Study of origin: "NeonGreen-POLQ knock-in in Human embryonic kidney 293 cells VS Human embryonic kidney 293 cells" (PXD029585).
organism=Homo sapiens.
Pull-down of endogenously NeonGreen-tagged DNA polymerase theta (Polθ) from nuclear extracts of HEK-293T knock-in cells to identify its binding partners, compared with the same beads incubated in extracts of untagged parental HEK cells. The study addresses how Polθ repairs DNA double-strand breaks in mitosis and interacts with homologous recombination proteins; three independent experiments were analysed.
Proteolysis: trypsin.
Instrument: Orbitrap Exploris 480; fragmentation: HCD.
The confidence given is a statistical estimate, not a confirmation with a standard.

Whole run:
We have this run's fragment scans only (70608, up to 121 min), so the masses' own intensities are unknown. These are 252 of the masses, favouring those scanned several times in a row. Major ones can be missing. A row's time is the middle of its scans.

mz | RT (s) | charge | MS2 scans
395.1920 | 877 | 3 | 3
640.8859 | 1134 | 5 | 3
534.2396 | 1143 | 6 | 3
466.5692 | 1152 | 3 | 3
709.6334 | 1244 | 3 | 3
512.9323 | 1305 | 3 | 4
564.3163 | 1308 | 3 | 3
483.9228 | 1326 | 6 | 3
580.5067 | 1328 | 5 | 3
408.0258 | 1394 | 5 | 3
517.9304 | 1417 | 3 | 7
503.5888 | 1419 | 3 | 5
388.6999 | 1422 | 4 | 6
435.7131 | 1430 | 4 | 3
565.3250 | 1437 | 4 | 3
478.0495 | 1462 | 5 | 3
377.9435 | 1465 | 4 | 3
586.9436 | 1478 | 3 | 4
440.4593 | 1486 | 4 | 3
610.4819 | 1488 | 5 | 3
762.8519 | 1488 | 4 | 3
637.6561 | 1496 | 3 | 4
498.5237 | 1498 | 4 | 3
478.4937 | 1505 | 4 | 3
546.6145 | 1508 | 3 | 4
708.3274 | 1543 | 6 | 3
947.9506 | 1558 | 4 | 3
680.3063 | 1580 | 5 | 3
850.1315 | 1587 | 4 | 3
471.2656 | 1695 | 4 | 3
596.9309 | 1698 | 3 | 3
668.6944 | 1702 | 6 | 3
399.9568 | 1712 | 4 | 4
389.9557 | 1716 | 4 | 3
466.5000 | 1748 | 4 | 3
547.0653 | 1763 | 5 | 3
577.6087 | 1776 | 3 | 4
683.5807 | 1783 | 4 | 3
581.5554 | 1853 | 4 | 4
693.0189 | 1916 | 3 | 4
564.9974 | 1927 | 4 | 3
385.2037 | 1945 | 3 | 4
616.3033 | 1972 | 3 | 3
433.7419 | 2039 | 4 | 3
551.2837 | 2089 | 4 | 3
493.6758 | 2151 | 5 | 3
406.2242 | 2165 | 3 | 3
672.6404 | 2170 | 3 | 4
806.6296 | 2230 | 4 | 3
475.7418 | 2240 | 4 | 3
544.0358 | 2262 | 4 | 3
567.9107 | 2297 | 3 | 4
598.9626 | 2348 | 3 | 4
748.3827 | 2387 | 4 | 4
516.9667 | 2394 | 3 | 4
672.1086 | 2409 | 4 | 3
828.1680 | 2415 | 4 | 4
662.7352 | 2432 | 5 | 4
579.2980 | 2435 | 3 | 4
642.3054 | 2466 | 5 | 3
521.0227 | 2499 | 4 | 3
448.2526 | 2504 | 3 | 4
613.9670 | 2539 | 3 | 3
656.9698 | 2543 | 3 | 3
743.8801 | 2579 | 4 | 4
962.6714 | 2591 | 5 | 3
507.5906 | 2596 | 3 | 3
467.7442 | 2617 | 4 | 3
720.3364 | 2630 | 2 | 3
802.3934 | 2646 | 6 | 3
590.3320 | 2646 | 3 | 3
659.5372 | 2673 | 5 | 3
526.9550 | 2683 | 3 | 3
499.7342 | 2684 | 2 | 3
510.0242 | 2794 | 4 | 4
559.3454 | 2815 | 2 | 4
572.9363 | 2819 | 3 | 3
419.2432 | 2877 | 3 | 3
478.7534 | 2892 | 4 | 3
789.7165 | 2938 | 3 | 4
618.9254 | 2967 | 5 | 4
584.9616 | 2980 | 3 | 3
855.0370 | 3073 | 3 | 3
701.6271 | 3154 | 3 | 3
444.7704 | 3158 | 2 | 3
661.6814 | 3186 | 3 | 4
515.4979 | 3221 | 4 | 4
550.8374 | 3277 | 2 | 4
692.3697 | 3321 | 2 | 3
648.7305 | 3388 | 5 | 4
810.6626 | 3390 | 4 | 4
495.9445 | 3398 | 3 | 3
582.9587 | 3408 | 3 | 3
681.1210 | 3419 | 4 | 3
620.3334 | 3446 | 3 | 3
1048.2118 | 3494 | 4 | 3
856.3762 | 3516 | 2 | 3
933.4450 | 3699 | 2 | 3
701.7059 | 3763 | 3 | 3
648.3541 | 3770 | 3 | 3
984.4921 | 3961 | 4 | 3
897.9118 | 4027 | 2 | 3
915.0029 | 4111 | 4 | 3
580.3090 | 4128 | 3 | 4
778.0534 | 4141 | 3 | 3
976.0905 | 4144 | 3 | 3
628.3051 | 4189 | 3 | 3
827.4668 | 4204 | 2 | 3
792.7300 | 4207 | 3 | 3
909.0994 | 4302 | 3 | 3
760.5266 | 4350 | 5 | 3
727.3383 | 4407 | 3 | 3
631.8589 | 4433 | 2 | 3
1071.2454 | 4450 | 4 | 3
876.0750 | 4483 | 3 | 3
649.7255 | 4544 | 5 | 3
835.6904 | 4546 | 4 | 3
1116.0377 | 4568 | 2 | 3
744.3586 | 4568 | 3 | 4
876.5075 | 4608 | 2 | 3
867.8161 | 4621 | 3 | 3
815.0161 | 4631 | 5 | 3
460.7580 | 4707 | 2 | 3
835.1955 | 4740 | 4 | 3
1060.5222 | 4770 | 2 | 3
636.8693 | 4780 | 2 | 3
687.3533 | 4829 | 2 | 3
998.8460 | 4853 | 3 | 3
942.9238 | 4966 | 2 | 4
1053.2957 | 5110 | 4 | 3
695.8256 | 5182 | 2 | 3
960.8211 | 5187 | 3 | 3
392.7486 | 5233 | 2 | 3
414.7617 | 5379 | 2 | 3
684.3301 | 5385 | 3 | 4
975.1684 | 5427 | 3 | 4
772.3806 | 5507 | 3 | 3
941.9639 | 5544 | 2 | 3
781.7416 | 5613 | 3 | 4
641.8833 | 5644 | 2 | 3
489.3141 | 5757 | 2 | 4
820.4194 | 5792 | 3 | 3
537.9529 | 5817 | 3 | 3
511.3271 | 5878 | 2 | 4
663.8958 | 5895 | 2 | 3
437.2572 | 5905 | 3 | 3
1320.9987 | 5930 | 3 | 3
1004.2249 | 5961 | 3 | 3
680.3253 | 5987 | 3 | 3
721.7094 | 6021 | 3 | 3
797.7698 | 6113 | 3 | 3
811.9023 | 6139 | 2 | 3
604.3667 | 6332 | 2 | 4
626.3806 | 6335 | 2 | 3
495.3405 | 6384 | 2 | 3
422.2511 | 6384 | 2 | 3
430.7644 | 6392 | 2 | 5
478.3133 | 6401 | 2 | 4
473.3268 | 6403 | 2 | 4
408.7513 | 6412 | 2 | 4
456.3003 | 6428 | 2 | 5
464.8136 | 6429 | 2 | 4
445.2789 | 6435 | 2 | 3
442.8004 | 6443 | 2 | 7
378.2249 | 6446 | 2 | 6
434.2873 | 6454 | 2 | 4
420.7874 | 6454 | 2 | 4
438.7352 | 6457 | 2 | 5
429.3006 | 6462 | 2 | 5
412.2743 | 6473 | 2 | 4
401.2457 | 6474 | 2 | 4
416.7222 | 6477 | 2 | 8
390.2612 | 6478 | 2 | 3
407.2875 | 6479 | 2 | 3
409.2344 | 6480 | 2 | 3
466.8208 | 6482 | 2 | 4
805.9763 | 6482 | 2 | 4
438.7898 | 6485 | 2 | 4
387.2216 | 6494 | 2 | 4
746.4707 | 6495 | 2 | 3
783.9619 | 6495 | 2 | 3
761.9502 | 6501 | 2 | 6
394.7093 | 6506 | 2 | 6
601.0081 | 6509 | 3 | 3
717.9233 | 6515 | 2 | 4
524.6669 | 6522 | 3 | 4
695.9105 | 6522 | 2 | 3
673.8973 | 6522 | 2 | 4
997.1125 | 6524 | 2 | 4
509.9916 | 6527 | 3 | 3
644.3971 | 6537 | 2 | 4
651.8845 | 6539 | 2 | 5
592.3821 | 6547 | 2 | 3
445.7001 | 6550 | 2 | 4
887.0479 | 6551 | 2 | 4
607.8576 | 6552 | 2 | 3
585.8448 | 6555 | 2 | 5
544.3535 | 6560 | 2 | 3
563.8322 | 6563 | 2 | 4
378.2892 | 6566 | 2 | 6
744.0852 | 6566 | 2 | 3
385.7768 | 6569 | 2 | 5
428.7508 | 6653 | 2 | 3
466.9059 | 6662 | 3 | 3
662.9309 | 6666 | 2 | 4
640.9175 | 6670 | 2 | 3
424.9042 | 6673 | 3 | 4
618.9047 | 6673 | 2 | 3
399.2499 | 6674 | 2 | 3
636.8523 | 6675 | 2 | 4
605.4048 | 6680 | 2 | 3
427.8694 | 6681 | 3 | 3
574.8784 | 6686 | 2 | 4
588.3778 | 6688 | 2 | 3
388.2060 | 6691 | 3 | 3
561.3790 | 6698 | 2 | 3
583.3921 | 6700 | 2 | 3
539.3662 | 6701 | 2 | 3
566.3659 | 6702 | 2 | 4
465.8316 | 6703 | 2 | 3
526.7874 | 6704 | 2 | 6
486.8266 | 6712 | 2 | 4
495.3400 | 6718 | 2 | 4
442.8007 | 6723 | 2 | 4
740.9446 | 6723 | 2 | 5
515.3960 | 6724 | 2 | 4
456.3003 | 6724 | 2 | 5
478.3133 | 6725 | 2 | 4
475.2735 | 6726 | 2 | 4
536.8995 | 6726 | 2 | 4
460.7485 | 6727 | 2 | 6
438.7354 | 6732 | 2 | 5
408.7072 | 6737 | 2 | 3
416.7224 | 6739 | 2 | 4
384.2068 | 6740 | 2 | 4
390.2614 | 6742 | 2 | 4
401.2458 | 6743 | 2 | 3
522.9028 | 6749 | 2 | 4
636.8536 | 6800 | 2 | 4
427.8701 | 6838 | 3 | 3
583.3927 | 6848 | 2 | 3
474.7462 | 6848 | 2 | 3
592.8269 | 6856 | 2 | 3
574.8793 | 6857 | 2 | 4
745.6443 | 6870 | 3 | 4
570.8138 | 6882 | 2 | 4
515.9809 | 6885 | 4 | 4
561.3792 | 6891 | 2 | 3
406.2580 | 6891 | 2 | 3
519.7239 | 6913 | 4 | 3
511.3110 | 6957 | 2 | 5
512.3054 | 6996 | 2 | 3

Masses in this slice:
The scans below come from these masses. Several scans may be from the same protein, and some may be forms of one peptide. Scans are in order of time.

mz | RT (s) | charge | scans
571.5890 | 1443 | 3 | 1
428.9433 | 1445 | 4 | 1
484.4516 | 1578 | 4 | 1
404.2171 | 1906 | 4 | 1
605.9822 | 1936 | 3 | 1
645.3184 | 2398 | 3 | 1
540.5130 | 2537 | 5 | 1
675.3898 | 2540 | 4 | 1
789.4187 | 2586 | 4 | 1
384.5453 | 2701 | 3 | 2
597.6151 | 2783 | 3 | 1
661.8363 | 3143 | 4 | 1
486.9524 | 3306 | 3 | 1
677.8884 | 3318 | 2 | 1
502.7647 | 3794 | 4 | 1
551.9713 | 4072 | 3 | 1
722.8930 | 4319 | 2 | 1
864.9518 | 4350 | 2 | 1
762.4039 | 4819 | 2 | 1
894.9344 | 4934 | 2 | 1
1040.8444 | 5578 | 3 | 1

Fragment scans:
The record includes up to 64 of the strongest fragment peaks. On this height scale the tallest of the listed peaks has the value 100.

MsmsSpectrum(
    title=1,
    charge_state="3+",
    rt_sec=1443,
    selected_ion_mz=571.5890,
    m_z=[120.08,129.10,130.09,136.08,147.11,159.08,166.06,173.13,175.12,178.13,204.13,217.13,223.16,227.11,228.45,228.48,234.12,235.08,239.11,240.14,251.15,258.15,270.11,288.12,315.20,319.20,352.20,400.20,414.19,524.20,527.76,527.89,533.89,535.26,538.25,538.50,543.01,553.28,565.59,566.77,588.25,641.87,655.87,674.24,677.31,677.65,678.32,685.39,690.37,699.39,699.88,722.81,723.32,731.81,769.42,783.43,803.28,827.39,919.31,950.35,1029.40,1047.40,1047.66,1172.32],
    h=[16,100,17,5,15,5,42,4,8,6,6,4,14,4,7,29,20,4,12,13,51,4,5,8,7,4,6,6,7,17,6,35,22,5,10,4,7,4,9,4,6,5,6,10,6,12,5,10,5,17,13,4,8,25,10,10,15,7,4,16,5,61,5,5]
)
Peptide: LHTGEKPYM[Oxidation]CTECGK (0.99)
From: Zinc finger protein 630 (ZNF630, Q2M218)
Peak identities:
129.10,y1-H2O
1047.40,y9
251.15,b2
731.81,y13²⁺
533.89,y14³⁺
524.20,y9²⁺
130.09,y1-NH3
950.35,y8
147.11,y1
223.16,a2
565.59,precursor-H2O³⁺
288.12,int TGE
588.25,y10²⁺
204.13,y2
352.20,b3
270.11,int TGE-H2O
136.08,Imm-Y
722.81,y13-H2O²⁺

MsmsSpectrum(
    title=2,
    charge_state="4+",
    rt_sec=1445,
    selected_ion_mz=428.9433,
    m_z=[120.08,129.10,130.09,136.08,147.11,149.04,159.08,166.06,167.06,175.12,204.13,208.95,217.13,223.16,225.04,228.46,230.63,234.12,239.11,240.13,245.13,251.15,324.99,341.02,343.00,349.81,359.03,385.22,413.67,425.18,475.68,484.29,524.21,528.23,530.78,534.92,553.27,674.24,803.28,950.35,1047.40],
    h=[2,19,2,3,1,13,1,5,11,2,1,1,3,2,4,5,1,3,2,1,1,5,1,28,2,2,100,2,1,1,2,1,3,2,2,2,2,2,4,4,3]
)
Same neutral mass as scan 1, in a different charge state and at about the same time. Recurring here: scan 1's b2, y1, y2, y8, y9 and y9²⁺.
Peptide: LHTGEKPYM[Oxidation]CTECGK (0.90)
From: Zinc finger protein 630 (ZNF630, Q2M218)
Peak identities:
129.10,y1-H2O
251.15,b2
950.35,y8
1047.40,y9
524.21,y9²⁺
136.08,Imm-Y
130.09,y1-NH3
223.16,a2
475.68,y8²⁺
204.13,y2
147.11,y1

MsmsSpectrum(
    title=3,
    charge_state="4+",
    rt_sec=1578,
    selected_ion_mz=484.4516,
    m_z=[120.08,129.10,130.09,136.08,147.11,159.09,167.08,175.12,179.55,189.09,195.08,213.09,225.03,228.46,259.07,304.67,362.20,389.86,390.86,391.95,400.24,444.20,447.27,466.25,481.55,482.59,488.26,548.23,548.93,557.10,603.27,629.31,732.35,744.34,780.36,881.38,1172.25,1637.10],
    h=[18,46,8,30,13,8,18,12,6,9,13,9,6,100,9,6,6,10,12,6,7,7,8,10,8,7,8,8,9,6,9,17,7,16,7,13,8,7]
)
Peptide: EM[Oxidation]SETHHWHDYQYR (0.90)
From: Protein SERAC1 (SERAC1, Q96JX3)
Peak identities:
136.08,Imm-Y
629.31,y4
744.34,y5
881.38,y6
175.12,y1
466.25,y3
259.07,b2-H2O
213.09,b2-CH4SO
481.55,y10³⁺
159.09,Imm-W

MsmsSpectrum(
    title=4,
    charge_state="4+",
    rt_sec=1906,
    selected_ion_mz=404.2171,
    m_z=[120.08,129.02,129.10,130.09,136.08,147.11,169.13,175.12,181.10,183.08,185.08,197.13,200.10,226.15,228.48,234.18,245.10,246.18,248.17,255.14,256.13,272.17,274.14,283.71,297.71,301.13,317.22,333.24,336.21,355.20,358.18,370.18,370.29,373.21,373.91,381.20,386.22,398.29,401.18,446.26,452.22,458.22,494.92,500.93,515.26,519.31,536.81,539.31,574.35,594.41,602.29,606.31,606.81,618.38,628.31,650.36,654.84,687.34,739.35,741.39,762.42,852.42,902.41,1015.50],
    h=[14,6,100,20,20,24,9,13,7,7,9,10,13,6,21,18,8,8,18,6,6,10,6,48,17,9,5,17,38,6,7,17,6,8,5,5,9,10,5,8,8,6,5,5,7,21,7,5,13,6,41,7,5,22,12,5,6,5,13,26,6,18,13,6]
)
Peptide: LKPM[Oxidation]LIYHSENPR (0.99)
From: Tigger transposable element-derived protein 1 (TIGD1, Q96MW7)
Peak identities:
602.29,y5
136.08,Imm-Y
370.18,y6²⁺
175.12,y1
739.35,y6
902.41,y7
272.17,y2
386.22,y3
515.26,y4
606.31,b10-NH3²⁺
358.18,int PM[Oxidation]L
1015.50,y8
255.14,y2-NH3
458.22,y11³⁺
500.93,y12³⁺
Looks chimeric with: RKLPVVSSVVK/3 at m/z 404.60, with y1 147.11, y2 246.18, b3 398.29, y5 519.31, b5 594.41, y6 618.38

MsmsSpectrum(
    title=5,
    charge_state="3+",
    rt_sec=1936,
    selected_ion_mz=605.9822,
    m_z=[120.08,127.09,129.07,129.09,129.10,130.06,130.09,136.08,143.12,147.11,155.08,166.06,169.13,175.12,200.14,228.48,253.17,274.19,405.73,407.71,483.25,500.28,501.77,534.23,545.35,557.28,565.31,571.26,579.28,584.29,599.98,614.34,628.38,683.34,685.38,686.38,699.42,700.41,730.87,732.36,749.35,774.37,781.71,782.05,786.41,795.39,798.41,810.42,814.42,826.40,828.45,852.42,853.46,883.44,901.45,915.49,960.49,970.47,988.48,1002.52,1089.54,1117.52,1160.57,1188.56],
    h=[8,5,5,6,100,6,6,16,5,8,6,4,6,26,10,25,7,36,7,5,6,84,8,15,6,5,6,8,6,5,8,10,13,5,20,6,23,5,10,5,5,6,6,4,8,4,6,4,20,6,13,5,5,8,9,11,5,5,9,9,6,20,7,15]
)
Peptide: IRGWTAESSEAKPEVR (0.99)
From: Uncharacterized protein KIAA1671 (KIAA1671, Q9BY89)
Peak identities:
500.28,y4
274.19,y2
175.12,y1
699.42,y6
1117.52,b10
685.38,b6
814.42,b7
1188.56,b11
828.45,y7
628.38,y5
915.49,y8
614.34,b5
200.14,int AK
988.48,b9
901.45,b8
1002.52,y9
599.98,precursor-H2O³⁺
501.77,y9²⁺
883.44,b8-H2O
405.73,y7-H2O²⁺
1160.57,a11
253.17,b2-NH3
1089.54,a10
483.25,y4-NH3
557.28,y10-H2O²⁺
127.09,b2-NH3²⁺
960.49,a9
970.47,b9-H2O
407.71,b7²⁺

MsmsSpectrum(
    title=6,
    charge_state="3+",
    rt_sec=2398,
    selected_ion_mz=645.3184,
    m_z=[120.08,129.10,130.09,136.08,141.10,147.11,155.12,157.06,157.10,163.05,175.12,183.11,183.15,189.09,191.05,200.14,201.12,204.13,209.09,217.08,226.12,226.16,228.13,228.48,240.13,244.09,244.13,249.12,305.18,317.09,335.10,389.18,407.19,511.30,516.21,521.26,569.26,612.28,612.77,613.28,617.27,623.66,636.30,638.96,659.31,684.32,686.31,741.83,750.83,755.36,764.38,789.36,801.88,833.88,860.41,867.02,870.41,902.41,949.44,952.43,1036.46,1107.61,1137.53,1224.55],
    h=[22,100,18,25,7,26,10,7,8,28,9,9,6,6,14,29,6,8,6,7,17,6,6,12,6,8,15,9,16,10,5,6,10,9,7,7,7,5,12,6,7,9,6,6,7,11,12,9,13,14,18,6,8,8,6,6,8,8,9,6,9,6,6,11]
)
Peptide: DKYPLSENHNNNTFLK (0.90)
From: Uncharacterized protein KIAA1671 (KIAA1671, Q9BY89)
Peak identities:
129.10,y1-H2O
147.11,y1
136.08,Imm-Y
120.08,Imm-F
764.38,y13²⁺
130.09,y1-NH3
226.12,b2-H2O
244.13,b2
407.19,b3
204.13,y3²⁺
659.31,y11²⁺
389.18,b3-H2O
Looks chimeric with: SCSGVEFSTSGHAYTDTGK/3 at m/z 645.28, with b2 191.05, y3 305.18, b4 335.10, y5 521.26, y6 684.32, y7 755.36, y9 949.44, y10 1036.46, y12 1224.55

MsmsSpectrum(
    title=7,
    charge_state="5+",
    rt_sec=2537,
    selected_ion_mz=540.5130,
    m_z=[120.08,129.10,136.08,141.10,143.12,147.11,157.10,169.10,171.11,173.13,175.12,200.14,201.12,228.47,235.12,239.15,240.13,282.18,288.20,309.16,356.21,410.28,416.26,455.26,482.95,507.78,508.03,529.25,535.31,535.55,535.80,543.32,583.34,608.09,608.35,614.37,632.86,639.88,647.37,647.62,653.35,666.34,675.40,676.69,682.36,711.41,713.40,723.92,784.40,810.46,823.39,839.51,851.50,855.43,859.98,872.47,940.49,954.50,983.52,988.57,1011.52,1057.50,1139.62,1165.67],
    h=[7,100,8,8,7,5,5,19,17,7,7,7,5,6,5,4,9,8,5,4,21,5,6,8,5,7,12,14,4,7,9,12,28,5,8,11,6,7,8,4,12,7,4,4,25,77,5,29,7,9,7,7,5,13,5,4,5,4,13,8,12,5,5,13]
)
Peptide: LGVSGSRPEVAAKPALPTQKPAGTLPR (0.90)
From: Uncharacterized protein KIAA1671 (KIAA1671, Q9BY89)
Peak identities:
711.41,y7
723.92,y14²⁺
583.34,y11²⁺
356.21,y7²⁺
171.11,b2
1165.67,y11
543.32,y5
614.37,y6
810.46,y24³⁺
282.18,int PAL
455.26,int PTQK
839.51,y8
639.88,y12²⁺
175.12,y1
143.12,a2
482.95,y14³⁺
410.28,int KPAL
675.40,y13²⁺

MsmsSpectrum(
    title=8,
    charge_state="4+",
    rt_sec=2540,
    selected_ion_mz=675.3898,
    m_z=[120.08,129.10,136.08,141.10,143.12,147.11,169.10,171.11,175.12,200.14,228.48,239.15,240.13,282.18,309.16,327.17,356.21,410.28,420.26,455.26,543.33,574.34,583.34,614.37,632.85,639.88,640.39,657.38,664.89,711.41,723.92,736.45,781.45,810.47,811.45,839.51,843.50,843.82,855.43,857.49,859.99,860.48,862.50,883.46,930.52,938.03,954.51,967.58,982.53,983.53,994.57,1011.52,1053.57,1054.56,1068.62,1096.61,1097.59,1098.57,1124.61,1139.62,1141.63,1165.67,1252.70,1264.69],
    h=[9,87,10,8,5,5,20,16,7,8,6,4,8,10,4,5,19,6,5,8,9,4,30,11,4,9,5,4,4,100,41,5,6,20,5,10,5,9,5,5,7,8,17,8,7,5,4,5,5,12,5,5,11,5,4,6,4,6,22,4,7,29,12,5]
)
The same neutral mass as scan 7, in a different charge state and at about the same time. Recurring here: that scan's y7, y7²⁺, y8, y11, y11²⁺, y12²⁺, y14²⁺ and y24³⁺.
Peptide: LGVSGSRPEVAAKPALPTQKPAGTLPR (0.99)
From: Uncharacterized protein KIAA1671 (KIAA1671, Q9BY89)
Peak identities:
711.41,y7
723.92,y14²⁺
583.34,y11²⁺
1165.67,y11
1124.61,b12
810.47,y24³⁺
169.10,int PA
356.21,y7²⁺
862.50,y26³⁺
171.11,b2
1252.70,b13
1053.57,b11
614.37,y6
282.18,int PAL
839.51,y8
543.33,y5
639.88,y12²⁺
883.46,b9
455.26,int PTQK
141.10,int PA-CO
200.14,int AK
175.12,y1
930.52,b19²⁺
1096.61,a12
781.45,y23³⁺
410.28,int KPAL
420.26,y8²⁺
982.53,b10
143.12,a2
994.57,b20²⁺
857.49,b18-H2O²⁺
327.17,int PTQ
967.58,y9
657.38,b7
309.16,int PTQ-H2O
1068.62,y10
574.34,y11-H2O²⁺

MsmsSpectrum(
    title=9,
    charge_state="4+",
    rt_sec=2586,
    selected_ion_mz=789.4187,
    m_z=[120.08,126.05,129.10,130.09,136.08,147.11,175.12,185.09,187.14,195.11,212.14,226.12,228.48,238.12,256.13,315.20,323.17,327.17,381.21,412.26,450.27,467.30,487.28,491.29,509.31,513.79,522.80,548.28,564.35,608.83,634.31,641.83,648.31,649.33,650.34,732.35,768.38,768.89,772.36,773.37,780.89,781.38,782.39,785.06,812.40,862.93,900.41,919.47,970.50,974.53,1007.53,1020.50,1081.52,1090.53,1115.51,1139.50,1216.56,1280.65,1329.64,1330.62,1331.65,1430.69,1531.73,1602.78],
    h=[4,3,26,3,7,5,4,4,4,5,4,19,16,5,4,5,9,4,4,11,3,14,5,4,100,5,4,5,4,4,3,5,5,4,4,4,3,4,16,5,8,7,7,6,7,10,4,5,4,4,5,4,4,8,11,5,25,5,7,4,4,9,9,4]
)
Peptide: KLPQPPQPSAATTLTSQQPSTSRQDPPPAK (0.99)
From: Tigger transposable element-derived protein 1 (TIGD1, Q96MW7)
Peak identities:
509.31,y5
129.10,y1-H2O
467.30,b4
412.26,y4
862.93,y16²⁺
323.17,int PQP
812.40,y15²⁺
513.79,b10-H2O²⁺
1280.65,y12
238.12,int PSA-H2O
487.28,b9²⁺
315.20,y3
548.28,int PQPPQ
919.47,y17²⁺
147.11,y1
608.83,b12²⁺
768.89,y14²⁺
564.35,b5
650.34,b13-H2O²⁺
522.80,b10²⁺
327.17,int PSAA
256.13,int PSA
450.27,b4-NH3
130.09,y1-NH3

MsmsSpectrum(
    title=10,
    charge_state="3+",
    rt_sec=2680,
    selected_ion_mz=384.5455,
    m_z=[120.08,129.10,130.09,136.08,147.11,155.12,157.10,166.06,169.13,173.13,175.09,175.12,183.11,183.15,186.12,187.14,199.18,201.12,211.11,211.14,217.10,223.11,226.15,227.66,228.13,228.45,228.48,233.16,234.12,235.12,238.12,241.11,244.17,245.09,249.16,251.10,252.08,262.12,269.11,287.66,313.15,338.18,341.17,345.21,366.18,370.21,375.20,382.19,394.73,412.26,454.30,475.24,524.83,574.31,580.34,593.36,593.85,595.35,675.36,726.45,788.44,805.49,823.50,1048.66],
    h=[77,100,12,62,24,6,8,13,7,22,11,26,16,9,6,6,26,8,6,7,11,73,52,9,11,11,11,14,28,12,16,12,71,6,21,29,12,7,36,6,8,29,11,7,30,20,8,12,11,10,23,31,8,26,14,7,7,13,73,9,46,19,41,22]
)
Peptide: LSYLTVHYR (0.99)
From: Zinc finger protein 12 (ZNF12, P17014)
Peak identities:
675.36,y5
136.08,Imm-Y
788.44,y6
475.24,y3
338.18,y2
574.31,y4
175.12,y1
173.13,a2
238.12,y3²⁺
183.11,b2-H2O
394.73,y6²⁺
201.12,b2
287.66,y4²⁺

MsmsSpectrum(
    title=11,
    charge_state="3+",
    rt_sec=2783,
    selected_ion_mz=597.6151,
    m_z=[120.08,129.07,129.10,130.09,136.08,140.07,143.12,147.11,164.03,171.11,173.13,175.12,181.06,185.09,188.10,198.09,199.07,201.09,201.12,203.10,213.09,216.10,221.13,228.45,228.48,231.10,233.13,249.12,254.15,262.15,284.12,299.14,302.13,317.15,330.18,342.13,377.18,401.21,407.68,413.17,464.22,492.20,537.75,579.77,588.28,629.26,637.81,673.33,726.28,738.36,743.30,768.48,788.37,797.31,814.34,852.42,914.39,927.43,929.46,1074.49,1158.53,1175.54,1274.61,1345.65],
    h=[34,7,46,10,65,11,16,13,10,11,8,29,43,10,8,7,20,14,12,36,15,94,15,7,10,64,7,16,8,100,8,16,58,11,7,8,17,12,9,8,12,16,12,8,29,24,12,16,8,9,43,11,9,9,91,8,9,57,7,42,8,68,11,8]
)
Peptide: SQTEAVTFLANHDDSR (0.99)
From: Polymerase delta-interacting protein 2 (POLDIP2, Q9Y2S7)
Peak identities:
262.15,y2
216.10,b2
814.34,y7
1175.54,y10
231.10,int TE
302.13,int TEA
927.43,y8
743.30,y6
1074.49,y9
203.10,int TE-CO
120.08,Imm-F
588.28,y10²⁺
175.12,y1
629.26,y5
199.07,b2-NH3
377.18,y3
492.20,y4
299.14,b3-H2O
249.12,int TF
143.12,int AV-CO
673.33,y12²⁺
221.13,int TF-CO
213.09,int TE-H2O
201.09,int EA
464.22,y8²⁺
537.75,y9²⁺
637.81,y11²⁺
201.12,int VT
171.11,int AV
1274.61,y11
317.15,b3
788.37,y14²⁺
407.68,y7²⁺
188.10,a2
1345.65,y12
173.13,int VT-CO
1158.53,y10-NH3
284.12,int TEA-H2O
579.77,y10-NH3²⁺
726.28,y6-NH3
198.09,b2-H2O

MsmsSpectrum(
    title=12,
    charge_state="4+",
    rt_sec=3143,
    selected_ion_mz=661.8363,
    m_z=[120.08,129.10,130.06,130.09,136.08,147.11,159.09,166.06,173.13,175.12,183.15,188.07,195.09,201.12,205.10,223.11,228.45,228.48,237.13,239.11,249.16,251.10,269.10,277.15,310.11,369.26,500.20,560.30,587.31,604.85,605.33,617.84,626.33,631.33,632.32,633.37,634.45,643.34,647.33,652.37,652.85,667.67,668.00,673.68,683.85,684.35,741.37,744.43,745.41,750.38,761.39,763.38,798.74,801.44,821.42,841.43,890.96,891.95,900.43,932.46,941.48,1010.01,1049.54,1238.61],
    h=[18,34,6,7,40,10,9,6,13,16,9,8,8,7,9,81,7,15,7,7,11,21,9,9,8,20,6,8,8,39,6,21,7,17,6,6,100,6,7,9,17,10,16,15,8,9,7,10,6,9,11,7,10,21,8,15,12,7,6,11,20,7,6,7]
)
Peptide: SYIYVHTVSLDKGENHGIAWQAR (0.99)
From: Protein SERAC1 (SERAC1, Q96JX3)
Peak identities:
223.11,a2
136.08,Imm-Y
251.10,b2
801.44,y7
941.48,y17²⁺
631.33,y5
175.12,y1
841.43,y15²⁺
673.68,y18³⁺
890.96,y16²⁺
798.74,y21³⁺
684.35,y12²⁺ isotope
159.09,Imm-W
560.30,y4
683.85,y12²⁺
1010.01,y18²⁺
763.38,b6
626.33,b5
741.37,y13²⁺
1238.61,y11
Looks chimeric with: HLLEGQNASVLAYGPTGAGK/3 at m/z 661.68, with y1 147.11, y7 587.31, y8 750.38, y9 821.42, b10 1049.54

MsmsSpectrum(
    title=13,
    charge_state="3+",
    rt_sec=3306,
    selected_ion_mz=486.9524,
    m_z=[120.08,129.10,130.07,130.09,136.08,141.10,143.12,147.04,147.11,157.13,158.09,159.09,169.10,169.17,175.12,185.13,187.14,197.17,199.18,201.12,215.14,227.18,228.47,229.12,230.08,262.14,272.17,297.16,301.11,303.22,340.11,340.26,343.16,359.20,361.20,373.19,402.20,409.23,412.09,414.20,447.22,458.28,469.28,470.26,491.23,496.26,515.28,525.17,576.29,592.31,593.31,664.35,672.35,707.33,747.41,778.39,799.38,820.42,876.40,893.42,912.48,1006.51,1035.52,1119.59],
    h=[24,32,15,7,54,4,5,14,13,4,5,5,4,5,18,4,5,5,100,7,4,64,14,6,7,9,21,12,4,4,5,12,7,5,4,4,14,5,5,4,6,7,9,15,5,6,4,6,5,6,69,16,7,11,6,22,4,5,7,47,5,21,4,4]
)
Peptide: ILLLIDNAPSHPR (0.99)
From: Tigger transposable element-derived protein 1 (TIGD1, Q96MW7)
Peak identities:
199.18,a2
593.31,y5
227.18,b2
893.42,y8
778.39,y7
272.17,y2
1006.51,y9
175.12,y1
664.35,y6
340.26,b3
297.16,y5²⁺
343.16,int IDN
201.12,int ID-CO
230.08,int DN
876.40,y8-NH3
496.26,y4
229.12,int ID
447.22,y8²⁺
409.23,y3
158.09,y1-NH3
576.29,y5-NH3
141.10,int AP-CO
301.11,int DNA
169.10,int AP
1119.59,y10
414.20,int IDNA

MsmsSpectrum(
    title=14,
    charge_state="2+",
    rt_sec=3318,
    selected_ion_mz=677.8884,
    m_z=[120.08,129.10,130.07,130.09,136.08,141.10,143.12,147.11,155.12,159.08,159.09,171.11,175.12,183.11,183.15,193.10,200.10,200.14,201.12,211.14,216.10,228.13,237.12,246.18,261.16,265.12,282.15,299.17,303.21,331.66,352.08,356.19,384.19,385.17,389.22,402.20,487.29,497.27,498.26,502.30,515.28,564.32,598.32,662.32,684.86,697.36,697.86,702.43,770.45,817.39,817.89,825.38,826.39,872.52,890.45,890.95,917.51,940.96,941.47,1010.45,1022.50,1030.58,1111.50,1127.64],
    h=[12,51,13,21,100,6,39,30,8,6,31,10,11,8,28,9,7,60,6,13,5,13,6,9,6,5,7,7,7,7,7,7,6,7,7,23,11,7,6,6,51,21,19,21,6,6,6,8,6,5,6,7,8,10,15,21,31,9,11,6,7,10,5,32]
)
Peptide: NIPLSQSLIQNK (0.99)
From: Tigger transposable element-derived protein 1 (TIGD1, Q96MW7)
Peak identities:
200.14,a2
129.10,y1-H2O
1127.64,y10
917.51,y8
147.11,y1
130.09,y1-NH3
564.32,y10²⁺
228.13,b2
1030.58,y9
356.19,int IQN
389.22,y3
261.16,y2
502.30,y4

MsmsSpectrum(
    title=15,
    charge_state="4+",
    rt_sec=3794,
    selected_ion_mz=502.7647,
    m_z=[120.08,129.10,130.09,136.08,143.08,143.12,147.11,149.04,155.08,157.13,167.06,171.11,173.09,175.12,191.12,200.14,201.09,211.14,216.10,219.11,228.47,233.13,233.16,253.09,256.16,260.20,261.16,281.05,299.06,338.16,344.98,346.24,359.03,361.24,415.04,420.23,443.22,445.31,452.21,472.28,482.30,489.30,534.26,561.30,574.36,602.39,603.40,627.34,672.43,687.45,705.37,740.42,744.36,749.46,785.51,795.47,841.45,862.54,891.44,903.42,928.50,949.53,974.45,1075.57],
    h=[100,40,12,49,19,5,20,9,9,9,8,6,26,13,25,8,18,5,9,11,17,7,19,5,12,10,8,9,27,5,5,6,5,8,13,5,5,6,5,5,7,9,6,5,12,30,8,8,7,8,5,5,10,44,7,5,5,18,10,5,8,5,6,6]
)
Peptide: AEAPLHDPDLDFLEVAKK (0.90)
From: Uncharacterized protein KIAA1671 (KIAA1671, Q9BY89)
Peak identities:
120.08,Imm-F
129.10,y1-H2O
173.09,a2
147.11,y1
201.09,b2
574.36,y5
130.09,y1-NH3
687.45,y6
346.24,y3
445.31,y4
949.53,y8
Looks chimeric with: AALFLQTLK/2 at m/z 502.81, with b2 143.08, b3 256.16, y2 260.20, y3 361.24, y4 489.30, y5 602.39, y6 749.46, y7 862.54

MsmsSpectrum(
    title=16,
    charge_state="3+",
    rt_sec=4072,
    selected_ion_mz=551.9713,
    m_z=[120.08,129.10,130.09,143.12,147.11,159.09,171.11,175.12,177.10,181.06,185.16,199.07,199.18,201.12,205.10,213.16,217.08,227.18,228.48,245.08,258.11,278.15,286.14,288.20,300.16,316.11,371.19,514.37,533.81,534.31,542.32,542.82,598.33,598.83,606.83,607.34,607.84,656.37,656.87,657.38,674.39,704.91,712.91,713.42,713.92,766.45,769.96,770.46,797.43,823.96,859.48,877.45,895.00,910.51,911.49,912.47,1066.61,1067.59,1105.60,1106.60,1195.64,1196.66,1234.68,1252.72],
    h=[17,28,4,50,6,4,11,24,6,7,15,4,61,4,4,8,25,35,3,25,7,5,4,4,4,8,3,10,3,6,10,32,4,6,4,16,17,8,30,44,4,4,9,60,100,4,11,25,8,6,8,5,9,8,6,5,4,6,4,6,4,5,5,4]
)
Peptide: ILTMDGLIEDIKHR (0.90)
From: Small ribosomal subunit protein bS21m (MRPS21, P82921)
Peak identities:
199.18,a2
227.18,b2
175.12,y1
797.43,y6
910.51,y7
1195.64,y10

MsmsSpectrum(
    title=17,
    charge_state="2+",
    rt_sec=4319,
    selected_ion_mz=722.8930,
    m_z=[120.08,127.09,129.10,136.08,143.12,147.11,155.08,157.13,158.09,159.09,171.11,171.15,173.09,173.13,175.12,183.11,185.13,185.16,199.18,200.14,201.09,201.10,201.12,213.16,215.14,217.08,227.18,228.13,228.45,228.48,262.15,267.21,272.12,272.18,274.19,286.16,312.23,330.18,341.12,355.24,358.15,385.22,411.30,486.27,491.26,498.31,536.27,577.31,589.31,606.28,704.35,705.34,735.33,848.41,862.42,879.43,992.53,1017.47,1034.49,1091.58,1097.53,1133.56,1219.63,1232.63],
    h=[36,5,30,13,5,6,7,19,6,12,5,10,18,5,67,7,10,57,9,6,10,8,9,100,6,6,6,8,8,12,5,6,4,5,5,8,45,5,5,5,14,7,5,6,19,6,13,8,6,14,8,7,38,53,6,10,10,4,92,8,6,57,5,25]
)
Peptide: VLVVWIEDQTSR (0.99)
From: Tigger transposable element-derived protein 1 (TIGD1, Q96MW7)
Peak identities:
213.16,b2
1034.49,y8
175.12,y1
185.16,a2
1133.56,y9
848.41,y7
312.23,b3
735.33,y6
1232.63,y10
491.26,y4
606.28,y5
159.09,Imm-W
286.16,int VW
385.22,int VVW
158.09,y1-NH3
498.31,int LVVW
262.15,y2
411.30,b4
1017.47,y8-NH3

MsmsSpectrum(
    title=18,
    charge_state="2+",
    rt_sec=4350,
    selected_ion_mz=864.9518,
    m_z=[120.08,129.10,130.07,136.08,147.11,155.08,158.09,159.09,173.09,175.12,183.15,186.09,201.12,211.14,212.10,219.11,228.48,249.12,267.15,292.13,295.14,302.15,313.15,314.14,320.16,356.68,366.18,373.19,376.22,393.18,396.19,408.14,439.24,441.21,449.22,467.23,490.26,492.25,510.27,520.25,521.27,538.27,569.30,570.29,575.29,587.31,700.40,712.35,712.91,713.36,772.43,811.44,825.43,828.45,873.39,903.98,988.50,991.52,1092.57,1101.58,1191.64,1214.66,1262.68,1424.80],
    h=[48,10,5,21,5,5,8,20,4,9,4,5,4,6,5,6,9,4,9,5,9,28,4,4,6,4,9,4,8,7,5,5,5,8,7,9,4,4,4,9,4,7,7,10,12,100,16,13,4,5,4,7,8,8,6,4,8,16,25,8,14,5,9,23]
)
Peptide: ATFFAVTYQIPNTQK (0.99)
From: Uncharacterized protein KIAA1671 (KIAA1671, Q9BY89)
Peak identities:
587.31,y5
120.08,Imm-F
302.15,b3-H2O
1092.57,y9
136.08,Imm-Y
991.52,y8
700.40,y6
1191.64,y10
129.10,y1-H2O
570.29,y5-NH3
366.18,int FFA
1262.68,y11
295.14,int FF
267.15,int FF-CO
467.23,b4
520.25,b5-H2O
376.22,y3
441.21,int PNTQ
828.45,y7
569.30,y5-H2O
393.18,int TYQ
538.27,b5
811.44,y7-NH3
449.22,b4-H2O
320.16,b3
211.14,int IP
219.11,int FA
396.19,int TFF
212.10,int PN
292.13,int YQ
439.24,a4
147.11,y1
155.08,b2-H2O
313.15,int PNT
510.27,a5
490.26,y4
201.12,int VT
249.12,int TF
173.09,b2
183.15,int IP-CO
Looks chimeric with: NAQGKDQMWYEDALASSHPIILYLHGNAGTR/4 at m/z 864.92, with y1 175.12, b2 186.09, b3 314.14, y6 575.29, y7 712.35, y8 825.43, b8 873.39, y9 988.50, y10 1101.58, y11 1214.66, y13 1424.80

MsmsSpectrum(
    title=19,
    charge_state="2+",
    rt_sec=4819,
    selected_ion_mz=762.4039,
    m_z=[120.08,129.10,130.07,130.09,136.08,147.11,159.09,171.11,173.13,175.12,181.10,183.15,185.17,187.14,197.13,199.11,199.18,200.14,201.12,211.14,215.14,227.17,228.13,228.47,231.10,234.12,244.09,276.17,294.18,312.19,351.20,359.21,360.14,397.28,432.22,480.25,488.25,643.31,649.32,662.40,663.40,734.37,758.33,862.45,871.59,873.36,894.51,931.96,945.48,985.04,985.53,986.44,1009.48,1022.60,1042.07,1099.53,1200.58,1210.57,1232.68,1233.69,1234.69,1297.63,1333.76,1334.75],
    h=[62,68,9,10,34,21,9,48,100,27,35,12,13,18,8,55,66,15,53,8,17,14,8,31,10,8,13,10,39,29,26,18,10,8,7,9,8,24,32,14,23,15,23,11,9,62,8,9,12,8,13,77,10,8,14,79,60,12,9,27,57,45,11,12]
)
Peptide: LIPTLIDDYEGFK (0.99)
From: Tigger transposable element-derived protein 1 (TIGD1, Q96MW7)
Peak identities:
1099.53,y9
986.44,y8
129.10,y1-H2O
199.18,a2
873.36,y7
120.08,Imm-F
1200.58,y10
199.11,int PT
171.11,int PT-CO
1297.63,y11
294.18,y2
181.10,int PT-H2O
136.08,Imm-Y
649.32,y11²⁺
312.19,int IPT
351.20,y3
643.31,y5
758.33,y6
147.11,y1
187.14,int TL-CO
215.14,int TL
227.17,b2
183.15,int IP-CO
276.17,y2-H2O
130.09,y1-NH3
480.25,y4
211.14,int IP
197.13,int TL-H2O

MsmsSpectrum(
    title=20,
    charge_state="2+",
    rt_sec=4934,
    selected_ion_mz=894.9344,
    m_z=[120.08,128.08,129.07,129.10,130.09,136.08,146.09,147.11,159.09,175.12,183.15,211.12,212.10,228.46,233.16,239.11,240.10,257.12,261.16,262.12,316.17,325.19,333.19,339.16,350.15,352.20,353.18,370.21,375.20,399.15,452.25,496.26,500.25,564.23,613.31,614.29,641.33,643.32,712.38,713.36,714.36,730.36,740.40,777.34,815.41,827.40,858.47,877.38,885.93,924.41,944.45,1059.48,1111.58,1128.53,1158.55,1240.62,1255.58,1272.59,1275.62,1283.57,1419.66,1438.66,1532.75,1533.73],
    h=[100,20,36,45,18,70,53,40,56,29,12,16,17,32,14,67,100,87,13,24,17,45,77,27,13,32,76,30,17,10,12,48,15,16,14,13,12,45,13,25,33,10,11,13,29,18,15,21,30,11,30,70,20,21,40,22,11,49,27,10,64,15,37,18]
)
Peptide: QQIFNVDETAFYWK (0.99)
From: Tigger transposable element-derived protein 1 (TIGD1, Q96MW7)
Peak identities:
120.08,Imm-F
240.10,b2-NH3
257.12,b2
333.19,y2
353.18,b3-NH3
1059.48,y8
136.08,Imm-Y
239.11,b2-H2O
1419.66,y11
159.09,Imm-W
1272.59,y10
496.26,y3
129.10,y1-H2O
643.32,y4
147.11,y1
1158.55,y9
1532.75,y12
714.36,y5
352.20,b3-H2O
944.45,y7
885.93,precursor-H2O²⁺
370.21,b3
815.41,y6
713.36,b6-NH3
262.12,int FN
1128.53,b10-H2O
130.09,y1-NH3
827.40,b7-H2O
375.20,int IFN
316.17,y2-NH3
1438.66,b12-H2O
500.25,b4-NH3
613.31,b5-H2O
233.16,int IF-CO
350.15,int YW
614.29,b5-NH3
712.38,b6-H2O
261.16,int IF

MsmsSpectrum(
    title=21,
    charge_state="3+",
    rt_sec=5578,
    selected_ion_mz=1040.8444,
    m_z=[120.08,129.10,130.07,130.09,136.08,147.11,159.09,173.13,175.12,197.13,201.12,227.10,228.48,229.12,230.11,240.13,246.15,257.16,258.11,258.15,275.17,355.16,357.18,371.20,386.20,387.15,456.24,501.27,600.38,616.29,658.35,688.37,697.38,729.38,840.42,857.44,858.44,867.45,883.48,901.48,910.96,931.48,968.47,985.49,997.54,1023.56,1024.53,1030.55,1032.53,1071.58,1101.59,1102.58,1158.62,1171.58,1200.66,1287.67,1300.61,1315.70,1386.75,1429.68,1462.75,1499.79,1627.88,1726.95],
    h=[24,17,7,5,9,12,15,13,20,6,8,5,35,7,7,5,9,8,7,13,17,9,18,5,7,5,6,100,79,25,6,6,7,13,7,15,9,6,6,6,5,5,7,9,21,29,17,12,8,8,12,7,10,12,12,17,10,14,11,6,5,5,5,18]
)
Peptide: SLGPVSFKDVAVDFTQEEWQQLDPEQK (0.99)
From: Zinc finger protein 12 (ZNF12, P17014)
Peak identities:
501.27,y4
616.29,y5
120.08,Imm-F
357.18,int QLD
275.17,y2
129.10,y1-H2O
159.09,Imm-W
857.44,y7
1315.70,b13
173.13,a2
258.15,b3
729.38,y6
1171.58,y9
1200.66,b12
1030.55,b10
147.11,y1
1101.59,b11
1300.61,y10
985.49,y8
355.16,int PEQ
257.16,y2-H2O
201.12,b2
840.42,y7-NH3
229.12,int LD
968.47,y8-NH3
230.11,int TQ
386.20,y3-H2O
258.11,int QE
1429.68,y11
658.35,b13²⁺
688.37,b7
197.13,int PV
1462.75,b14
130.09,y1-NH3
931.48,b9
240.13,b3-H2O
387.15,int QEE
227.10,int PE
910.96,b17²⁺

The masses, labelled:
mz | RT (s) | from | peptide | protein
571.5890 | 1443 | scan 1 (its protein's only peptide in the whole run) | LHTGEKPYM[Oxidation]CTECGK | ZNF630 (rests on one peptide)
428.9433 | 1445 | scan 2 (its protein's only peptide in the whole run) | LHTGEKPYM[Oxidation]CTECGK | ZNF630 (rests on one peptide)
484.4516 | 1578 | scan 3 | EM[Oxidation]SETHHWHDYQYR | SERAC1
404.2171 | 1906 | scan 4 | LKPM[Oxidation]LIYHSENPR | TIGD1
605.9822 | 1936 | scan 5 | IRGWTAESSEAKPEVR | KIAA1671
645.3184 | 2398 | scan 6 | DKYPLSENHNNNTFLK | KIAA1671
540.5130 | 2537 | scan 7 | LGVSGSRPEVAAKPALPTQKPAGTLPR | KIAA1671
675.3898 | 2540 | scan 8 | LGVSGSRPEVAAKPALPTQKPAGTLPR | KIAA1671
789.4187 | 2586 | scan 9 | KLPQPPQPSAATTLTSQQPSTSRQDPPPAK | TIGD1
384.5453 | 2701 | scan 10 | LSYLTVHYR | ZNF12
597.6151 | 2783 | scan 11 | SQTEAVTFLANHDDSR | POLDIP2
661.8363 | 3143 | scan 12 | SYIYVHTVSLDKGENHGIAWQAR | SERAC1
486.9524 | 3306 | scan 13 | ILLLIDNAPSHPR | TIGD1
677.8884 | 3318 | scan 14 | NIPLSQSLIQNK | TIGD1
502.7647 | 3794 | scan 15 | AEAPLHDPDLDFLEVAKK | KIAA1671
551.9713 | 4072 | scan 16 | ILTMDGLIEDIKHR | MRPS21
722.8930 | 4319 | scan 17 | VLVVWIEDQTSR | TIGD1
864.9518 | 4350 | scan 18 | ATFFAVTYQIPNTQK | KIAA1671
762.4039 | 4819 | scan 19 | LIPTLIDDYEGFK | TIGD1
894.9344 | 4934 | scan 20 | QQIFNVDETAFYWK | TIGD1
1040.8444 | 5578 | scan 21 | SLGPVSFKDVAVDFTQEEWQQLDPEQK | ZNF12

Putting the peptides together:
- Scans 3 and 12: 2 peptides of Protein SERAC1 (SERAC1, Q96JX3). These scans cover residues 73-95 and 154-167 of its 654 residues.
- Scans 4, 9, 13, 14, 17, 19 and 20: 7 peptides of Tigger transposable element-derived protein 1 (TIGD1, Q96MW7). These scans cover residues 85-108, 181-194, 233-245, 297-309, 406-418 and 553-582 of its 591 residues.
- Scans 5, 6, 7, 8, 15 and 18: 5 peptides of Uncharacterized protein KIAA1671 (KIAA1671, Q9BY89). These scans cover residues 169-195, 333-350, 483-498, 703-718 and 1025-1039 of its 1806 residues.
- Scans 10 and 21: 2 peptides of Zinc finger protein 12 (ZNF12, P17014). These scans cover residues 4-30 and 449-457 of its 697 residues.